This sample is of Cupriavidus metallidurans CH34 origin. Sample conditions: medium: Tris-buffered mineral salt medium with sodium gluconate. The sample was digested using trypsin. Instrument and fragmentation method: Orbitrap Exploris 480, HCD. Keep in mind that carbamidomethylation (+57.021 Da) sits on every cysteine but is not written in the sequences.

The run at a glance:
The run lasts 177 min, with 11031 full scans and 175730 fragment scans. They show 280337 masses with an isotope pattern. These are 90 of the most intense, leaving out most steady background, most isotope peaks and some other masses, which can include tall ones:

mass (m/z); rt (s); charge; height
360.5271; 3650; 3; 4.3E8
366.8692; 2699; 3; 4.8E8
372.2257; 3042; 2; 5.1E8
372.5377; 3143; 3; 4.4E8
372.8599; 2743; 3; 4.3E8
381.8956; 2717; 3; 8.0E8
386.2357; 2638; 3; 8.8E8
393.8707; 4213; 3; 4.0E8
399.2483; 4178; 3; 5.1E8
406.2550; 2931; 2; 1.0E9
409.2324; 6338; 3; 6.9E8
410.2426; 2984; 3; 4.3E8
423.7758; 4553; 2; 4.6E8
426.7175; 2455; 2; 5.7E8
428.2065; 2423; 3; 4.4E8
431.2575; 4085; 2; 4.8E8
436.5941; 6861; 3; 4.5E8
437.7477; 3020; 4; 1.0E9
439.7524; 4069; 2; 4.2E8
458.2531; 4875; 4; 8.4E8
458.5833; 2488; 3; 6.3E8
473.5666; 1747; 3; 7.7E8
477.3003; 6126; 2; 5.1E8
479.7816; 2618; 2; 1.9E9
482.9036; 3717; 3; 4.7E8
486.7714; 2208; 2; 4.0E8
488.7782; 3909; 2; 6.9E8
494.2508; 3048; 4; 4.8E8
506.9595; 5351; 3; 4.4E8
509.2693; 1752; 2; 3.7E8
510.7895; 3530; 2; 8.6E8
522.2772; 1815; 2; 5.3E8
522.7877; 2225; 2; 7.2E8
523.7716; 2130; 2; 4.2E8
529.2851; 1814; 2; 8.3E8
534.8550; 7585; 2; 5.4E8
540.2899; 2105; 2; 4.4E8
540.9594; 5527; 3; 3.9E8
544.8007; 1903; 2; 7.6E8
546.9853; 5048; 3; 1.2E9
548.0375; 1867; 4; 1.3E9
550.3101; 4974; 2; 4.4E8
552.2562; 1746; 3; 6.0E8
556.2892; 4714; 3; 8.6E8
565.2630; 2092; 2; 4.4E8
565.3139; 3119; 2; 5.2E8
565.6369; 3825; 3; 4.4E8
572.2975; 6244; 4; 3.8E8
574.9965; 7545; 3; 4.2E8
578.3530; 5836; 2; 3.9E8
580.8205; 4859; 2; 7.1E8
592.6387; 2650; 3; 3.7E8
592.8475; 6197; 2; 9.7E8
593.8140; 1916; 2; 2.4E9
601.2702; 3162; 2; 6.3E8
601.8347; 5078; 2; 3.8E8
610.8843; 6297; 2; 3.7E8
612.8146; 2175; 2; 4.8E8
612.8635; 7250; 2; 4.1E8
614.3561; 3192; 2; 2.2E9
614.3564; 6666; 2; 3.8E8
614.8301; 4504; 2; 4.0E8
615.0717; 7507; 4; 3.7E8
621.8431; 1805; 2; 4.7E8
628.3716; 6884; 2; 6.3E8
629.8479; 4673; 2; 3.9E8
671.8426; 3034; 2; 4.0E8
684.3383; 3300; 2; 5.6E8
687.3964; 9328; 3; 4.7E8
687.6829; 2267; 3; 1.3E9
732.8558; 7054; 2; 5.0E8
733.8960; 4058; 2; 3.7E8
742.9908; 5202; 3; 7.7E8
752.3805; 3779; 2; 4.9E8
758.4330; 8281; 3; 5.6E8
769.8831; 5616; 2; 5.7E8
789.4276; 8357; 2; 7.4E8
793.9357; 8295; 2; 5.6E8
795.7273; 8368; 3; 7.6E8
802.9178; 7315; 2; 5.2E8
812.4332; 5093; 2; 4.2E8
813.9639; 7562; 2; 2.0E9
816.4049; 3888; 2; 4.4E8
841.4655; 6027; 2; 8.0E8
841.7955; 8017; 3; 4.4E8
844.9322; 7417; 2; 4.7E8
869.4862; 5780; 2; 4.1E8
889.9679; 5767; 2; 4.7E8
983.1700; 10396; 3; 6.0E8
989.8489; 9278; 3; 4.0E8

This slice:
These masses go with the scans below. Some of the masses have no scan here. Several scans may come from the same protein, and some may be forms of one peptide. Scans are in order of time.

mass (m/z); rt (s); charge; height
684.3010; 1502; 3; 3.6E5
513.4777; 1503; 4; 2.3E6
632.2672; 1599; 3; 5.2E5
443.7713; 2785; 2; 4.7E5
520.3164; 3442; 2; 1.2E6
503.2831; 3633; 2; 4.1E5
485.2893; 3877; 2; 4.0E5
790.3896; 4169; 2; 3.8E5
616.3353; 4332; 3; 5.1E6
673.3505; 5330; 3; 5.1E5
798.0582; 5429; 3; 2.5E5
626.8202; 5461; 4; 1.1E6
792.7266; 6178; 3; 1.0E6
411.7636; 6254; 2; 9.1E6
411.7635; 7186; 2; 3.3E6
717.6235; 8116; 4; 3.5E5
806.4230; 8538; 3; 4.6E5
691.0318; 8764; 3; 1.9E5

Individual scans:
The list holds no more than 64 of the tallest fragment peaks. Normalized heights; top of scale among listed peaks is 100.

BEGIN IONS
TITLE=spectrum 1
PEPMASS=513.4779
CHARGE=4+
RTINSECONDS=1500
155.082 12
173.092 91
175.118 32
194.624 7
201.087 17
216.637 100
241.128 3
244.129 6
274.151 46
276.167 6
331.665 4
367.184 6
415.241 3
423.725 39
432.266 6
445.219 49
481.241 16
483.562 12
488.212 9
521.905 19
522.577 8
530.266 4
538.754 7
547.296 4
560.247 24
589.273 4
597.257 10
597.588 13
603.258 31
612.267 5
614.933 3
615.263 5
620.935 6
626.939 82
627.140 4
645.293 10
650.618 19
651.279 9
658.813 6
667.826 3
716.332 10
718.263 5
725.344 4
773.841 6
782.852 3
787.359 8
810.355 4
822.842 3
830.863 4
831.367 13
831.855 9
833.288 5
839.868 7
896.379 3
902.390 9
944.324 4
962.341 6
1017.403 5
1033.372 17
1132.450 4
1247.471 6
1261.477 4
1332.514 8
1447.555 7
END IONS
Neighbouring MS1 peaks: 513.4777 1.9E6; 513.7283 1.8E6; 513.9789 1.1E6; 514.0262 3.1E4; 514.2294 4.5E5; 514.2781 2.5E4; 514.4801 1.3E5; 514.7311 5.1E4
Likeliest peptide: TAAEDDDTRDDIADDTRR
ID confidence: confident
Assignments: 155.082 (b(2)-H2O) | 173.092 (b(2)) | 175.118 (y(1)) | 201.087 (AE internal) | 216.637 (y(3)²⁺) | 244.129 (b(3)) | 274.151 (y(4)²⁺) | 331.665 (y(5)²⁺) | 367.184 (y(6)²⁺) | 415.241 (y(3)-NH3) | 423.725 (y(7)²⁺) | 432.266 (y(3)) | 445.219 (y(11)³⁺) | 481.241 (y(8)²⁺) | 483.562 (y(12)³⁺) | 488.212 (DDTR internal) | 521.905 (y(13)³⁺) | 530.266 (y(4)-NH3) | 538.754 (y(9)²⁺) | 547.296 (y(4)) | 560.247 (y(14)³⁺) | 603.258 (y(15)³⁺) | 626.939 (y(16)³⁺) | 645.293 (y(5)-NH3) | 650.618 (y(17)³⁺) | 658.813 (y(11)-NH3²⁺) | 716.332 (y(6)-NH3) | 773.841 (y(13)-NH3²⁺) | 830.863 (y(14)-H2O²⁺) | 839.868 (y(14)²⁺)

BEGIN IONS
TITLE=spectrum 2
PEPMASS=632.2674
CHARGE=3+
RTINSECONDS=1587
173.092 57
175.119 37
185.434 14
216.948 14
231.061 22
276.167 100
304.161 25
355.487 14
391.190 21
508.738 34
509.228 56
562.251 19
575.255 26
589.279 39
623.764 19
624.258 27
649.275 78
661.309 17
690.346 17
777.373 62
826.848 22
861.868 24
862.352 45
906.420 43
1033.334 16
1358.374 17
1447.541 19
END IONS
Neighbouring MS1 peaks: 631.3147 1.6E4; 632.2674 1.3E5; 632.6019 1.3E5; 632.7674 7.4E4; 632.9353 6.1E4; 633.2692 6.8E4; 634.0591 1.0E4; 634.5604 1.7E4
Compared with scan 1, this peptide measures about 156.10 Da lighter. The peaks in common include that scan's b(2) and y(1). Moved by the same mass: scan 1's y(3) to 276.167 (y(2) here), y(4) to 391.190 (y(3) here).
Likeliest peptide: TAAEDDDTRDDIADDTR
ID confidence: fairly confident
Assignments: 173.092 (b(2)) | 175.119 (y(1)) | 276.167 (y(2)) | 391.190 (y(3)) | 589.279 (y(10)²⁺) | 690.346 (y(6)) | 861.868 (y(15)²⁺)

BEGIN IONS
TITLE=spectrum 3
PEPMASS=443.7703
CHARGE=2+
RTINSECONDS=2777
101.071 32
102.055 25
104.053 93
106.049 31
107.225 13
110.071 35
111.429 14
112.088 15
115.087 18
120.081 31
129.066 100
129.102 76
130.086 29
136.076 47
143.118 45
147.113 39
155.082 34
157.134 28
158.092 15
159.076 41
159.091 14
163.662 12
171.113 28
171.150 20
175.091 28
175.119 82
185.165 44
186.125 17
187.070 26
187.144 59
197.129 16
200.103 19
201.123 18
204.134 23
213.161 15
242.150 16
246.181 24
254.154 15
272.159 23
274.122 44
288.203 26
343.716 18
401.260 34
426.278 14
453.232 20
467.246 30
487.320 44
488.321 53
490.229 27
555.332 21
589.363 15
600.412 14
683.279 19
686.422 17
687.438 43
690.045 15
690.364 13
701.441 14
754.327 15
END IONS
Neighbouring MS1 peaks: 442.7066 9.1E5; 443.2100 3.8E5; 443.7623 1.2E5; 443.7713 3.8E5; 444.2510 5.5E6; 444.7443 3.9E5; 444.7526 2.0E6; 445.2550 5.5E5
Likeliest peptide: AGASLAAVVK
ID confidence: fairly confident
Assignments: 101.071 (a(2)) | 129.066 (b(2)) | 129.102 (y(1)-H2O) | 130.086 (y(1)-NH3) | 147.113 (y(1)) | 200.103 (b(3)) | 246.181 (y(2)) | 487.320 (y(5)) | 600.412 (y(6)) | 687.438 (y(7))

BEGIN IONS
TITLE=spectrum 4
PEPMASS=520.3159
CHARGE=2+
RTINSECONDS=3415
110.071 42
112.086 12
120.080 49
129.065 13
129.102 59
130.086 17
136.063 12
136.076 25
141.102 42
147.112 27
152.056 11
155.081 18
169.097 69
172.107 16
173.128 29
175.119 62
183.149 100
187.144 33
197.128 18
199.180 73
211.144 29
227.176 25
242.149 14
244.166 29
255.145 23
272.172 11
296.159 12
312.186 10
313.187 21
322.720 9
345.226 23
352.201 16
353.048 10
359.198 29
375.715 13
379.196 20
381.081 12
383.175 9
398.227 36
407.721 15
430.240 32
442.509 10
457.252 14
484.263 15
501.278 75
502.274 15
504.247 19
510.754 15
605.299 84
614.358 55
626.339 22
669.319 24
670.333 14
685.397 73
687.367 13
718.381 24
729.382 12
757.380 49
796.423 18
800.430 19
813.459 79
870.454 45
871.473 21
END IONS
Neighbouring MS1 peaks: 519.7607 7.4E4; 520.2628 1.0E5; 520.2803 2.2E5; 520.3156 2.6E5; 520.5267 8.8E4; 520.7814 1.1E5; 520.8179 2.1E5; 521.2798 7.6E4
Likeliest peptide: LLQALAASPR
ID confidence: confident
Assignments: 112.086 (imm(R-NH3)) | 175.119 (y(1)) | 199.180 (a(2)) | 227.176 (b(2)) | 255.145 (y(2)-NH3) | 272.172 (y(2)) | 313.187 (LQA internal) | 359.198 (y(3)) | 398.227 (y(8)-H2O²⁺) | 430.240 (y(4)) | 501.278 (y(5)) | 614.358 (y(6)) | 685.397 (y(7)) | 796.423 (y(8)-NH3) | 813.459 (y(8))

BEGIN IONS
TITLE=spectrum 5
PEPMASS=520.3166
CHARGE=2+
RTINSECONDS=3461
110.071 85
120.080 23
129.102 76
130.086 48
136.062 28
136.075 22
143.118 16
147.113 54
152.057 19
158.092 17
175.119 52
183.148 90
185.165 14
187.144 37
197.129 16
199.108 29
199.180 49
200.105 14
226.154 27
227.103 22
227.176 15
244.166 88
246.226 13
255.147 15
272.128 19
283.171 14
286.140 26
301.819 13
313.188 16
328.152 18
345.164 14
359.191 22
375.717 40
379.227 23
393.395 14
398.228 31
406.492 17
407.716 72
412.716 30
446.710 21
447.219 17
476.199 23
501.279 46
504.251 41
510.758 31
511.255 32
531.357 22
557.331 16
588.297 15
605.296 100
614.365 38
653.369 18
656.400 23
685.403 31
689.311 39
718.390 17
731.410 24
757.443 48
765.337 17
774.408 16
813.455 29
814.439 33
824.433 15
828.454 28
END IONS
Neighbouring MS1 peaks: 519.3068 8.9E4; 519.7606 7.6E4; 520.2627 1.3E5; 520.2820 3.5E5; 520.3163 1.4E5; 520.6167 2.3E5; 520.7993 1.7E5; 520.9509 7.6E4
The same precursor as scan 4. Recurring here: scan 4's b(2), y(1), y(5), y(6), y(7) and y(8).
Likeliest peptide: LLQALAASPR
ID confidence: confident
Assignments: 158.092 (y(1)-NH3) | 175.119 (y(1)) | 199.180 (a(2)) | 227.176 (b(2)) | 255.147 (y(2)-NH3) | 398.228 (y(8)-H2O²⁺) | 501.279 (y(5)) | 614.365 (y(6)) | 685.403 (y(7)) | 813.455 (y(8))

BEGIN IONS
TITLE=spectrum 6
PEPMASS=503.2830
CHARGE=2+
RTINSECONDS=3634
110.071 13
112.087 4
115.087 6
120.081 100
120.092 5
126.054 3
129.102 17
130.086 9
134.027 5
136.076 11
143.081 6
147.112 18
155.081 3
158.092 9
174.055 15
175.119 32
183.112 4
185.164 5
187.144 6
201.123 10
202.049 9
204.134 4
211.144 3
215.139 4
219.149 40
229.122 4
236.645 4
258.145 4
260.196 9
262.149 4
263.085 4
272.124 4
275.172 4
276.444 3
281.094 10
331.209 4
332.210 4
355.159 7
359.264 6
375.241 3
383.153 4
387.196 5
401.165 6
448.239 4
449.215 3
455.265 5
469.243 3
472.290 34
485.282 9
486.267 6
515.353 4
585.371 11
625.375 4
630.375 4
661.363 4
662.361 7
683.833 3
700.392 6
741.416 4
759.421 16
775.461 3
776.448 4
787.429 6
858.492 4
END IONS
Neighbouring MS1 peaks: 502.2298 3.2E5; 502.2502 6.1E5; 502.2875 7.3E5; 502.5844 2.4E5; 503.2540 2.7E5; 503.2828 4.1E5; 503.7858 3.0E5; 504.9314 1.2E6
Likeliest peptide: FVEDGVVLK
ID confidence: confident
Assignments: 120.081 (imm(F)) | 129.102 (y(1)-H2O) | 130.086 (y(1)-NH3) | 147.112 (y(1)) | 219.149 (a(2)) | 260.196 (y(2)) | 272.124 (DGV internal) | 359.264 (y(3)) | 401.165 (VEDG internal) | 515.353 (y(5)) | 630.375 (y(6)) | 741.416 (y(7)-H2O) | 759.421 (y(7)) | 858.492 (y(8))

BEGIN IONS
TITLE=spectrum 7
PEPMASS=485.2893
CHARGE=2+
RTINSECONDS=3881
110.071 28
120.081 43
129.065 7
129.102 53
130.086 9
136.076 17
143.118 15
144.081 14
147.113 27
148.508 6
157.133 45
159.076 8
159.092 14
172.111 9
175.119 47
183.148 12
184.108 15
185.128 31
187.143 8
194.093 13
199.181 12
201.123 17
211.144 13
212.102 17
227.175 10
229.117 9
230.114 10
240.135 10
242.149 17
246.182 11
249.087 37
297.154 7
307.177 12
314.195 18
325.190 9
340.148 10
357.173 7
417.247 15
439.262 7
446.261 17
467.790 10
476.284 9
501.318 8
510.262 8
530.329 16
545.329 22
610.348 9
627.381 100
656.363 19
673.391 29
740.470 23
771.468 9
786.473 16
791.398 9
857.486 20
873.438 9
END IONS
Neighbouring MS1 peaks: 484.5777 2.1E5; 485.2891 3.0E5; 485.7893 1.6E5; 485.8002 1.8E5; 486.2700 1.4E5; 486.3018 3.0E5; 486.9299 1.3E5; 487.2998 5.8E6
Likeliest peptide: QTLPLIER
ID confidence: confident
Assignments: 175.119 (y(1)) | 212.102 (b(2)-H2O) | 230.114 (b(2)) | 314.195 (y(5)²⁺) | 325.190 (b(3)-H2O) | 417.247 (y(3)) | 476.284 (precursor-H2O²⁺) | 530.329 (y(4)) | 627.381 (y(5)) | 740.470 (y(6))
Likely interfering peptide: LAIQVEAVK [z=2] - 147.113 (y(1)) | 185.128 (b(2)) | 246.182 (y(2)) | 446.261 (y(4)) | 545.329 (y(5)) | 673.391 (y(6)) | 786.473 (y(7))

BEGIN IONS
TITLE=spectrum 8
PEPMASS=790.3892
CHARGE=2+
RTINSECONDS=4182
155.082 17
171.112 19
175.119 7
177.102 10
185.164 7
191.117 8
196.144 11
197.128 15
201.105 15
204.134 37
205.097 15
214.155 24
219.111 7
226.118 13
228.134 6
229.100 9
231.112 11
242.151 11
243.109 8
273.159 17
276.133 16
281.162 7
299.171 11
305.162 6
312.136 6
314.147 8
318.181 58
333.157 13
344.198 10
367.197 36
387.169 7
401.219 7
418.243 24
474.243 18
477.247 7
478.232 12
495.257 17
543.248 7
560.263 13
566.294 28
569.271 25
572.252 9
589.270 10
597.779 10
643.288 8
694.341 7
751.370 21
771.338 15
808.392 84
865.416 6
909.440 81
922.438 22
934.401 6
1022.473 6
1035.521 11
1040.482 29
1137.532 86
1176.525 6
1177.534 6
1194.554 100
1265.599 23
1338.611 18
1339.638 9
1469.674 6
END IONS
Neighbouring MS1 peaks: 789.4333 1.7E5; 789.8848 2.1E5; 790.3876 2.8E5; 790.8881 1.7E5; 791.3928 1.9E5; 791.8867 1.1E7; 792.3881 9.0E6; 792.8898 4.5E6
Likeliest peptide: QISSELGYLDGNQR
ID confidence: fairly confident
Assignments: 175.119 (y(1)) | 214.155 (a(2)) | 242.151 (b(2)) | 474.243 (y(4)) | 589.270 (y(5)) | 865.416 (y(7)) | 922.438 (y(8)) | 1035.521 (y(9))

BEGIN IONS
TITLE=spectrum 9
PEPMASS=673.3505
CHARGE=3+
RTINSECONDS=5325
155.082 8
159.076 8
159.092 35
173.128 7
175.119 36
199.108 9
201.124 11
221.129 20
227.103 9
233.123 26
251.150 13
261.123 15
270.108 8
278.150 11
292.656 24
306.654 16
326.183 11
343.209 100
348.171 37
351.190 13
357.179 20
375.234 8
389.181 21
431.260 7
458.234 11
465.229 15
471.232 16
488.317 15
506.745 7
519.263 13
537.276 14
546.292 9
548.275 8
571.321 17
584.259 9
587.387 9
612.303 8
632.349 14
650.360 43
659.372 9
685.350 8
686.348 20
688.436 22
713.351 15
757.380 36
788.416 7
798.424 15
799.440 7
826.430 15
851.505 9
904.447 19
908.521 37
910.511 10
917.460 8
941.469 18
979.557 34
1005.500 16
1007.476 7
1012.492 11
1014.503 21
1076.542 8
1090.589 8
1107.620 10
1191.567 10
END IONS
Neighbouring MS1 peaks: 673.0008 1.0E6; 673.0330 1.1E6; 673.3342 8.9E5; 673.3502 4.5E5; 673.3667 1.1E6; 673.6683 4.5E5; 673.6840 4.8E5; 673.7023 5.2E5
Likeliest peptide: GPLIHAQTWPEELDVQGK
ID confidence: fairly confident
Assignments: 155.082 (b(2)) | 159.092 (imm(W)) | 431.260 (y(4)) | 546.292 (y(5)) | 659.372 (y(6)) | 788.416 (y(7)) | 917.460 (y(8)) | 1014.503 (y(9))
Likely interfering peptide: LHGQTIPYQAGYTVLTVR [z=3] - 175.119 (y(1)) | 251.150 (b(2)) | 375.234 (y(3)) | 488.317 (y(4)) | 537.276 (b(5)) | 587.387 (y(5)) | 650.360 (b(6)) | 688.436 (y(6)) | 908.521 (y(8)) | 979.557 (y(9)) | 1107.620 (y(10))

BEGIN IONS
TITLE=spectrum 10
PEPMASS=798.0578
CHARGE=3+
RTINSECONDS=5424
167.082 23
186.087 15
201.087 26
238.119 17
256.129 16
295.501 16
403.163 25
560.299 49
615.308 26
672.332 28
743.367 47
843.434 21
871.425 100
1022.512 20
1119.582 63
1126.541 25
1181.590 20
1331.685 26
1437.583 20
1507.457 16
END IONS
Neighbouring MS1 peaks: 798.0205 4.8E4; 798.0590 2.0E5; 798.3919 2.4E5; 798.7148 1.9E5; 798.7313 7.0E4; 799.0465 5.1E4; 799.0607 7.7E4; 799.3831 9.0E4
Likeliest peptide: RLETDGAQPSAM[+15.9949]PPEAFANFVK
ID confidence: fairly confident
Assignments: 186.087 (AN internal) | 201.087 (EA internal) | 238.119 (PSA-H2O internal) | 256.129 (PSA internal) | 403.163 (PSAM[+15.9949] internal) | 560.299 (y(10)²⁺) | 615.308 (b(5)) | 672.332 (b(6)) | 743.367 (b(7)) | 843.434 (a(8)) | 871.425 (b(8)) | 1119.582 (y(10)) | 1126.541 (b(11))

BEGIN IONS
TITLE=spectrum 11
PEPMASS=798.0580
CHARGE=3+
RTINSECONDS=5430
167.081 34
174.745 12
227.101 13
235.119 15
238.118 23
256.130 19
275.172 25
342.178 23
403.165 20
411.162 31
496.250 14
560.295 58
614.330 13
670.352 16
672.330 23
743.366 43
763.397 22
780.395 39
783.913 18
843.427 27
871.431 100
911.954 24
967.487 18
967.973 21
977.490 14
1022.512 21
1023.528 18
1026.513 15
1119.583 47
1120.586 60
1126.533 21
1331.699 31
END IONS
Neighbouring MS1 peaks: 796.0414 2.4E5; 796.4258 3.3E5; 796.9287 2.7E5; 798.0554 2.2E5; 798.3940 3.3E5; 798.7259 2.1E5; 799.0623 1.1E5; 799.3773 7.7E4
The same precursor as scan 10 and at about the same time. The peaks in common include that scan's b(6), b(7), b(8), b(11), y(10) and y(10)²⁺.
Likeliest peptide: RLETDGAQPSAM[+15.9949]PPEAFANFVK
ID confidence: fairly confident
Assignments: 238.118 (PSA-H2O internal) | 256.130 (PSA internal) | 403.165 (PSAM[+15.9949] internal) | 560.295 (y(10)²⁺) | 672.330 (b(6)) | 743.366 (b(7)) | 843.427 (a(8)) | 871.431 (b(8)) | 1119.583 (y(10)) | 1120.586 (y(10) 13C) | 1126.533 (b(11))

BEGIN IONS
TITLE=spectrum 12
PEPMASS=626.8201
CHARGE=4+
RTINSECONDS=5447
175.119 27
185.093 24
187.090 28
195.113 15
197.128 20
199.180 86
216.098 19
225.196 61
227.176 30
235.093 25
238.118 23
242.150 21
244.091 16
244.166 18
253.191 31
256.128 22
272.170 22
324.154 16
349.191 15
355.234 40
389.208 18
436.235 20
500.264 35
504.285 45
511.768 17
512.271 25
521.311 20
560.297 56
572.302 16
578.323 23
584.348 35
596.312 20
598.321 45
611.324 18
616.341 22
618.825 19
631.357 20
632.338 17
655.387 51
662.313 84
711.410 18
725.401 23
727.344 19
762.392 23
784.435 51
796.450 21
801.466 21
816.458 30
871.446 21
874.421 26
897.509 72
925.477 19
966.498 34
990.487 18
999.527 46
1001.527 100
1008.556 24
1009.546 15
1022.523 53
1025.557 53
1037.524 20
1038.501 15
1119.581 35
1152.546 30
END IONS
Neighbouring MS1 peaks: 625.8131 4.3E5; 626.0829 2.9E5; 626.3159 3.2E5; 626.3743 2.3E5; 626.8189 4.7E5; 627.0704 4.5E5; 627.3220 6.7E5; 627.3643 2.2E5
Likeliest peptide: KRLETDGAQPSAMPPEAFANFVK
ID confidence: fairly confident
Assignments: 197.128 (y(3)²⁺) | 238.118 (PSA-H2O internal) | 244.091 (DGA internal) | 256.128 (PSA internal) | 324.154 (PPE internal) | 436.235 (b(8)²⁺) | 500.264 (b(9)²⁺) | 511.768 (y(9)²⁺) | 560.297 (y(10)²⁺) | 578.323 (y(5)) | 618.825 (b(12)-H2O²⁺) | 725.401 (y(6)) | 925.477 (y(8)) | 990.487 (b(19)-H2O²⁺) | 999.527 (b(9)) | 1022.523 (y(9)) | 1119.581 (y(10))
Likely interfering peptide: LIQLEAAQLPR [z=2] - 175.119 (y(1)) | 227.176 (b(2)) | 272.170 (y(2)) | 355.234 (b(3)) | 584.348 (y(5)) | 655.387 (y(6)) | 784.435 (y(7)) | 897.509 (y(8))

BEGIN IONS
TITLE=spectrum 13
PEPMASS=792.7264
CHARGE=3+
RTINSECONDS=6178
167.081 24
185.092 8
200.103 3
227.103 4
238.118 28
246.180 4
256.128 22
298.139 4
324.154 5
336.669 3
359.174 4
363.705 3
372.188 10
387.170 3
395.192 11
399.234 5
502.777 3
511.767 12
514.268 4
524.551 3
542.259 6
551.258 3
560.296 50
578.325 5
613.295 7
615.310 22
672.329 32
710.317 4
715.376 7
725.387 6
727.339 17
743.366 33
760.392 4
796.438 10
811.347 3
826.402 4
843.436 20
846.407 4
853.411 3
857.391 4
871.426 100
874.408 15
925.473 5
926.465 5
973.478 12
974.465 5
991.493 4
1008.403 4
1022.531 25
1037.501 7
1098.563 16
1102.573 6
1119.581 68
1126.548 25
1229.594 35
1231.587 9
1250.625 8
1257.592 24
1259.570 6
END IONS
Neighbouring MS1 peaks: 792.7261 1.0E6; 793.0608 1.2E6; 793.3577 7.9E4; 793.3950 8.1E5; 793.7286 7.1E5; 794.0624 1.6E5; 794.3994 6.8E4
Compared with scan 10, this peptide measures about 15.99 Da lighter. Shared peaks include that scan's b(5), b(6), b(7), b(8), b(11), y(10) and y(10)²⁺.
Likeliest peptide: RLETDGAQPSAMPPEAFANFVK
ID confidence: confident
Assignments: 167.081 (PS-H2O internal) | 185.092 (PS internal) | 200.103 (AQ internal) | 227.103 (PE internal) | 238.118 (PSA-H2O internal) | 246.180 (y(2)) | 256.128 (PSA internal) | 298.139 (PEA internal) | 324.154 (PPE internal) | 336.669 (b(6)²⁺) | 372.188 (b(7)²⁺) | 387.170 (PSAM internal) | 395.192 (PPEA internal) | 399.234 (b(3)) | 511.767 (y(9)²⁺) | 542.259 (PPEAF internal) | 560.296 (y(10)²⁺) | 578.325 (y(5)) | 613.295 (PPEAFA internal) | 615.310 (b(5)) | 672.329 (b(6)) | 715.376 (a(7)) | 743.366 (b(7)) | 796.438 (y(7)) | 843.436 (a(8)) | 853.411 (b(8)-H2O) | 871.426 (b(8)) | 925.473 (y(8)) | 1022.531 (y(9)) | 1037.501 (b(10)-H2O) | 1119.581 (y(10)) | 1126.548 (b(11)) | 1229.594 (a(12)) | 1250.625 (y(11)) | 1257.592 (b(12))

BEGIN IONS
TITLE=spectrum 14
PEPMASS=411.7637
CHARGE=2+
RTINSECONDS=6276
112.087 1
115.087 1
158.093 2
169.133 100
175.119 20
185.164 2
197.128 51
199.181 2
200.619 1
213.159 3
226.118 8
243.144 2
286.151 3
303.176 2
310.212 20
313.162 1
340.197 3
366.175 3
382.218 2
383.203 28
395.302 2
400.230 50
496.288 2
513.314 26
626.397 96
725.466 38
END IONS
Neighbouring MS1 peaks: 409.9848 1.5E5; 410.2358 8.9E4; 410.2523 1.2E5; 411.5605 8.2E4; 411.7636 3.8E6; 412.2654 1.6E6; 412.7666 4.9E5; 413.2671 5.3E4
Likeliest peptide: VLPLPAGR
ID confidence: tentative
Other possibilities: VLPPLAGR (doubtful)
The peaks leave doubt about the order of one residue pair.
Assignments for the first candidate: 112.087 (imm(R-NH3)) | 158.093 (y(1)-NH3) | 175.119 (y(1)) | 185.164 (a(2)) | 200.619 (y(4)²⁺) | 213.159 (b(2)) | 226.118 (PAG internal) | 286.151 (y(3)-NH3) | 303.176 (y(3)) | 310.212 (b(3)) | 382.218 (y(4)-H2O) | 383.203 (y(4)-NH3) | 400.230 (y(4)) | 496.288 (y(5)-NH3) | 513.314 (y(5))

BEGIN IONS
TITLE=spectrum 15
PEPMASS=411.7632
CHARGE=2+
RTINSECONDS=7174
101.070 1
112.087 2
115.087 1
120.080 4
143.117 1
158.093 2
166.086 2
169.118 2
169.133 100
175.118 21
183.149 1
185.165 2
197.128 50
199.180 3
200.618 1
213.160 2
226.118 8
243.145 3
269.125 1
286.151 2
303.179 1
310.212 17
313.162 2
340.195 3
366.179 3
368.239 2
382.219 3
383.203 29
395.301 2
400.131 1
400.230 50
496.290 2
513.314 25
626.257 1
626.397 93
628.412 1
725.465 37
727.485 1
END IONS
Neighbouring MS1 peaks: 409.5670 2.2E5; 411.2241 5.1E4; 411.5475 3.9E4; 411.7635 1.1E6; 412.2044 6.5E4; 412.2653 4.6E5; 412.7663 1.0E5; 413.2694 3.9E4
Likeliest peptide: VLPLPAGR
ID confidence: leaning
Other possibilities: VLPPLAGR (doubtful)
The peaks leave doubt about the order of one residue pair.
Assignments for the first candidate: 112.087 (imm(R-NH3)) | 158.093 (y(1)-NH3) | 175.118 (y(1)) | 185.165 (a(2)) | 200.618 (y(4)²⁺) | 213.160 (b(2)) | 226.118 (PAG internal) | 286.151 (y(3)-NH3) | 303.179 (y(3)) | 310.212 (b(3)) | 382.219 (y(4)-H2O) | 383.203 (y(4)-NH3) | 400.230 (y(4)) | 496.290 (y(5)-NH3) | 513.314 (y(5))

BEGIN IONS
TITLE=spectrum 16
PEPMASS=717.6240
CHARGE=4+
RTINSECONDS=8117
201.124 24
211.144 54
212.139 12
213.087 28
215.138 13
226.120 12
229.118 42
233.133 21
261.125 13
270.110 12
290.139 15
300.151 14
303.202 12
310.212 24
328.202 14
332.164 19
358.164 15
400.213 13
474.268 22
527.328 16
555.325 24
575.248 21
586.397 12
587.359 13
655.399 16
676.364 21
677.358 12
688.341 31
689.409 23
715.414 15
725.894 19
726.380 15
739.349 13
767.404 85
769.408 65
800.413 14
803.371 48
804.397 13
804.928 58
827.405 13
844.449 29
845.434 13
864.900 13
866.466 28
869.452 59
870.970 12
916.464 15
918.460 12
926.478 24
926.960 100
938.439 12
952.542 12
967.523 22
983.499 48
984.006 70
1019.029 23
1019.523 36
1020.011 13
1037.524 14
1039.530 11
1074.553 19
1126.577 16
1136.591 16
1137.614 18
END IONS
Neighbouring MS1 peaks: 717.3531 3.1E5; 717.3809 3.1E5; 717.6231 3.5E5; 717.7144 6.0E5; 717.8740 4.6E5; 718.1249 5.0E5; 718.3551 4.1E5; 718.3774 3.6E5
Likeliest peptide: VTMLQRSPTYFISGRNANDLANELR via the M+1 peak
ID confidence: tentative
Assignments: 201.124 (b(2)) | 332.164 (b(3)) | 400.213 (y(3)-NH3) | 715.414 (y(6)) | 845.434 (y(15)²⁺) | 869.452 (b(15)²⁺) | 918.460 (y(16)-NH3²⁺) | 926.478 (b(16)²⁺) | 926.960 (y(16)²⁺) | 1019.029 (b(18)²⁺) | 1019.523 (b(18)²⁺ 13C)

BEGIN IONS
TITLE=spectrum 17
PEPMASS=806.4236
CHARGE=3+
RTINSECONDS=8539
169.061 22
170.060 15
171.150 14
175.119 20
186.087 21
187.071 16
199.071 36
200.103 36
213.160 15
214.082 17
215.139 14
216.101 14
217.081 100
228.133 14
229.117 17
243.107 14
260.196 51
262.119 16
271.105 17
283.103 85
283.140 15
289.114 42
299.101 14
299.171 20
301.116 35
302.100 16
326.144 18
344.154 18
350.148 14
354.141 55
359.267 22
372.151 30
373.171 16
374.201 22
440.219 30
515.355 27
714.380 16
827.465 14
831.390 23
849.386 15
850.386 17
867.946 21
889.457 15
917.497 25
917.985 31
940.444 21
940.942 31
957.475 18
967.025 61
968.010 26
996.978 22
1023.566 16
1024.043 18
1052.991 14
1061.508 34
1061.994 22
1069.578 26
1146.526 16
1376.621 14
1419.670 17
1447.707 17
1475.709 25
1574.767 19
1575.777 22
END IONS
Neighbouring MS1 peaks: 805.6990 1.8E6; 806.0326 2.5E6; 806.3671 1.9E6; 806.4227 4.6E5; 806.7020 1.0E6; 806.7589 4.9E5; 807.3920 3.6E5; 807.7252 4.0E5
Compared with scan 6, this peptide measures about 1411.70 Da heavier. Recurring here: scan 6's y(2), y(3) and y(5).
Likeliest peptide: EGNAIVVTDEIDRFVEDGVVLK
ID confidence: fairly confident
Assignments: 169.061 (b(2)-H2O) | 187.071 (b(2)) | 243.107 (GNA internal) | 260.196 (y(2)) | 283.103 (b(3)-H2O) | 299.171 (NAI internal) | 301.116 (b(3)) | 302.100 (EDG internal) | 354.141 (b(4)-H2O) | 359.267 (y(3)) | 372.151 (b(4)) | 515.355 (y(5)) | 867.946 (y(15)²⁺) | 917.497 (y(16)²⁺) | 967.025 (y(17)²⁺) | 1023.566 (y(18)²⁺)

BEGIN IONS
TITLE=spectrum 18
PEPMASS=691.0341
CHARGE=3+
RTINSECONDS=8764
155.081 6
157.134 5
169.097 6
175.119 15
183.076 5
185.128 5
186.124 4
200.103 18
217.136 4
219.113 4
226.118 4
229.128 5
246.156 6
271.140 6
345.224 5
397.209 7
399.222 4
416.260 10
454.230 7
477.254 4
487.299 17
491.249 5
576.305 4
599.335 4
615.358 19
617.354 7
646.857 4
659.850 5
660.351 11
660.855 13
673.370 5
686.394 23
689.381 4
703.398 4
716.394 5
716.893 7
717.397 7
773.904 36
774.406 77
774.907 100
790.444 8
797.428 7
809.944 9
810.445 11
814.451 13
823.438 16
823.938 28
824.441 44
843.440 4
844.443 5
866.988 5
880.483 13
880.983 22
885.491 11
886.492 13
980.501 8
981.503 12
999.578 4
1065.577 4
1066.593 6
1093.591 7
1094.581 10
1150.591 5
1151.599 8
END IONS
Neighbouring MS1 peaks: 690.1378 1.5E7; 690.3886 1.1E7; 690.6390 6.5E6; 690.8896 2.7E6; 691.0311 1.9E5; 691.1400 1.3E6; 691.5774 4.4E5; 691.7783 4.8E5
Likeliest peptide: unidentified
Seems to contain ions of: FAEIRPEHIGPALDVLLAQAQAAVAR [z=4] - 175.119 (y(1)) | 219.113 (b(2)) | 246.156 (y(2)) | 345.224 (y(3)) | 416.260 (y(4)) | 487.299 (y(5)) | 615.358 (y(6)) | 686.394 (y(7)) | 814.451 (y(8)) | 843.440 (b(7)) | 885.491 (y(9)) | 980.501 (b(8))

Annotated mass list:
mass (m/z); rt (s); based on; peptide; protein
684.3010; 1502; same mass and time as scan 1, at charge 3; TAAEDDDTRDDIADDTRR; Transcriptional regulator, IclR-family (Q1LSA8)
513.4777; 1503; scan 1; TAAEDDDTRDDIADDTRR; Transcriptional regulator, IclR-family (Q1LSA8)
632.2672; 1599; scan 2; TAAEDDDTRDDIADDTR; Transcriptional regulator, IclR-family (Q1LSA8)
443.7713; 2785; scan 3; AGASLAAVVK; flgI
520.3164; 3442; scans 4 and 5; LLQALAASPR; Transcriptional regulator, IclR-family (Q1LSA8)
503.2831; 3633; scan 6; FVEDGVVLK; Flavin-containing monooxygenase FMO:IMP dehydrogenase/GMP reductase:FAD dependent oxidoreductase (Q1LN28)
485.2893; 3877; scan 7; QTLPLIER; Transcriptional regulator, IclR-family (Q1LSA8)
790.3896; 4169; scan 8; QISSELGYLDGNQR; Transcriptional regulator, IclR-family (Q1LSA8)
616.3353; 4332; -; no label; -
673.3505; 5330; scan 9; GPLIHAQTWPEELDVQGK; Flavin-containing monooxygenase FMO:IMP dehydrogenase/GMP reductase:FAD dependent oxidoreductase (Q1LN28)
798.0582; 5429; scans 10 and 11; RLETDGAQPSAM[+15.9949]PPEAFANFVK; bug
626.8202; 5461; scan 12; KRLETDGAQPSAMPPEAFANFVK; bug
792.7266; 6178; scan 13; RLETDGAQPSAMPPEAFANFVK; bug
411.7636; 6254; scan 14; VLPLPAGR (uncertain); -
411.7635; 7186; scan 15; VLPLPAGR (uncertain); -
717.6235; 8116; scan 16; VTMLQRSPTYFISGRNANDLANELR via the M+1 peak (uncertain); Flavin-containing monooxygenase FMO:IMP dehydrogenase/GMP reductase:FAD dependent oxidoreductase (Q1LN28), if the peptide is right
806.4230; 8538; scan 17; EGNAIVVTDEIDRFVEDGVVLK; Flavin-containing monooxygenase FMO:IMP dehydrogenase/GMP reductase:FAD dependent oxidoreductase (Q1LN28)
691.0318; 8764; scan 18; no label; -

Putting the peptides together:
- Scans 1, 2, 4, 5, 7 and 8: 5 peptides of Transcriptional regulator, IclR-family (Rmet_0082, Q1LSA8). These scans cover residues 2-19, 31-40, 169-176 and 264-277 of its 285 residues.
- Scans 6, 9 and 17: 3 peptides of Flavin-containing monooxygenase FMO:IMP dehydrogenase/GMP reductase:FAD dependent oxidoreductase (Rmet_1565, Q1LN28). These scans cover residues 175-192 and 323-344 of its 510 residues. Scan 16 may belong here too.
- Scans 10, 11, 12 and 13: 2 peptides of Extra-cytoplasmic solute receptor (bug, Q1LAU8). These scans cover residues 306-328 of its 346 residues.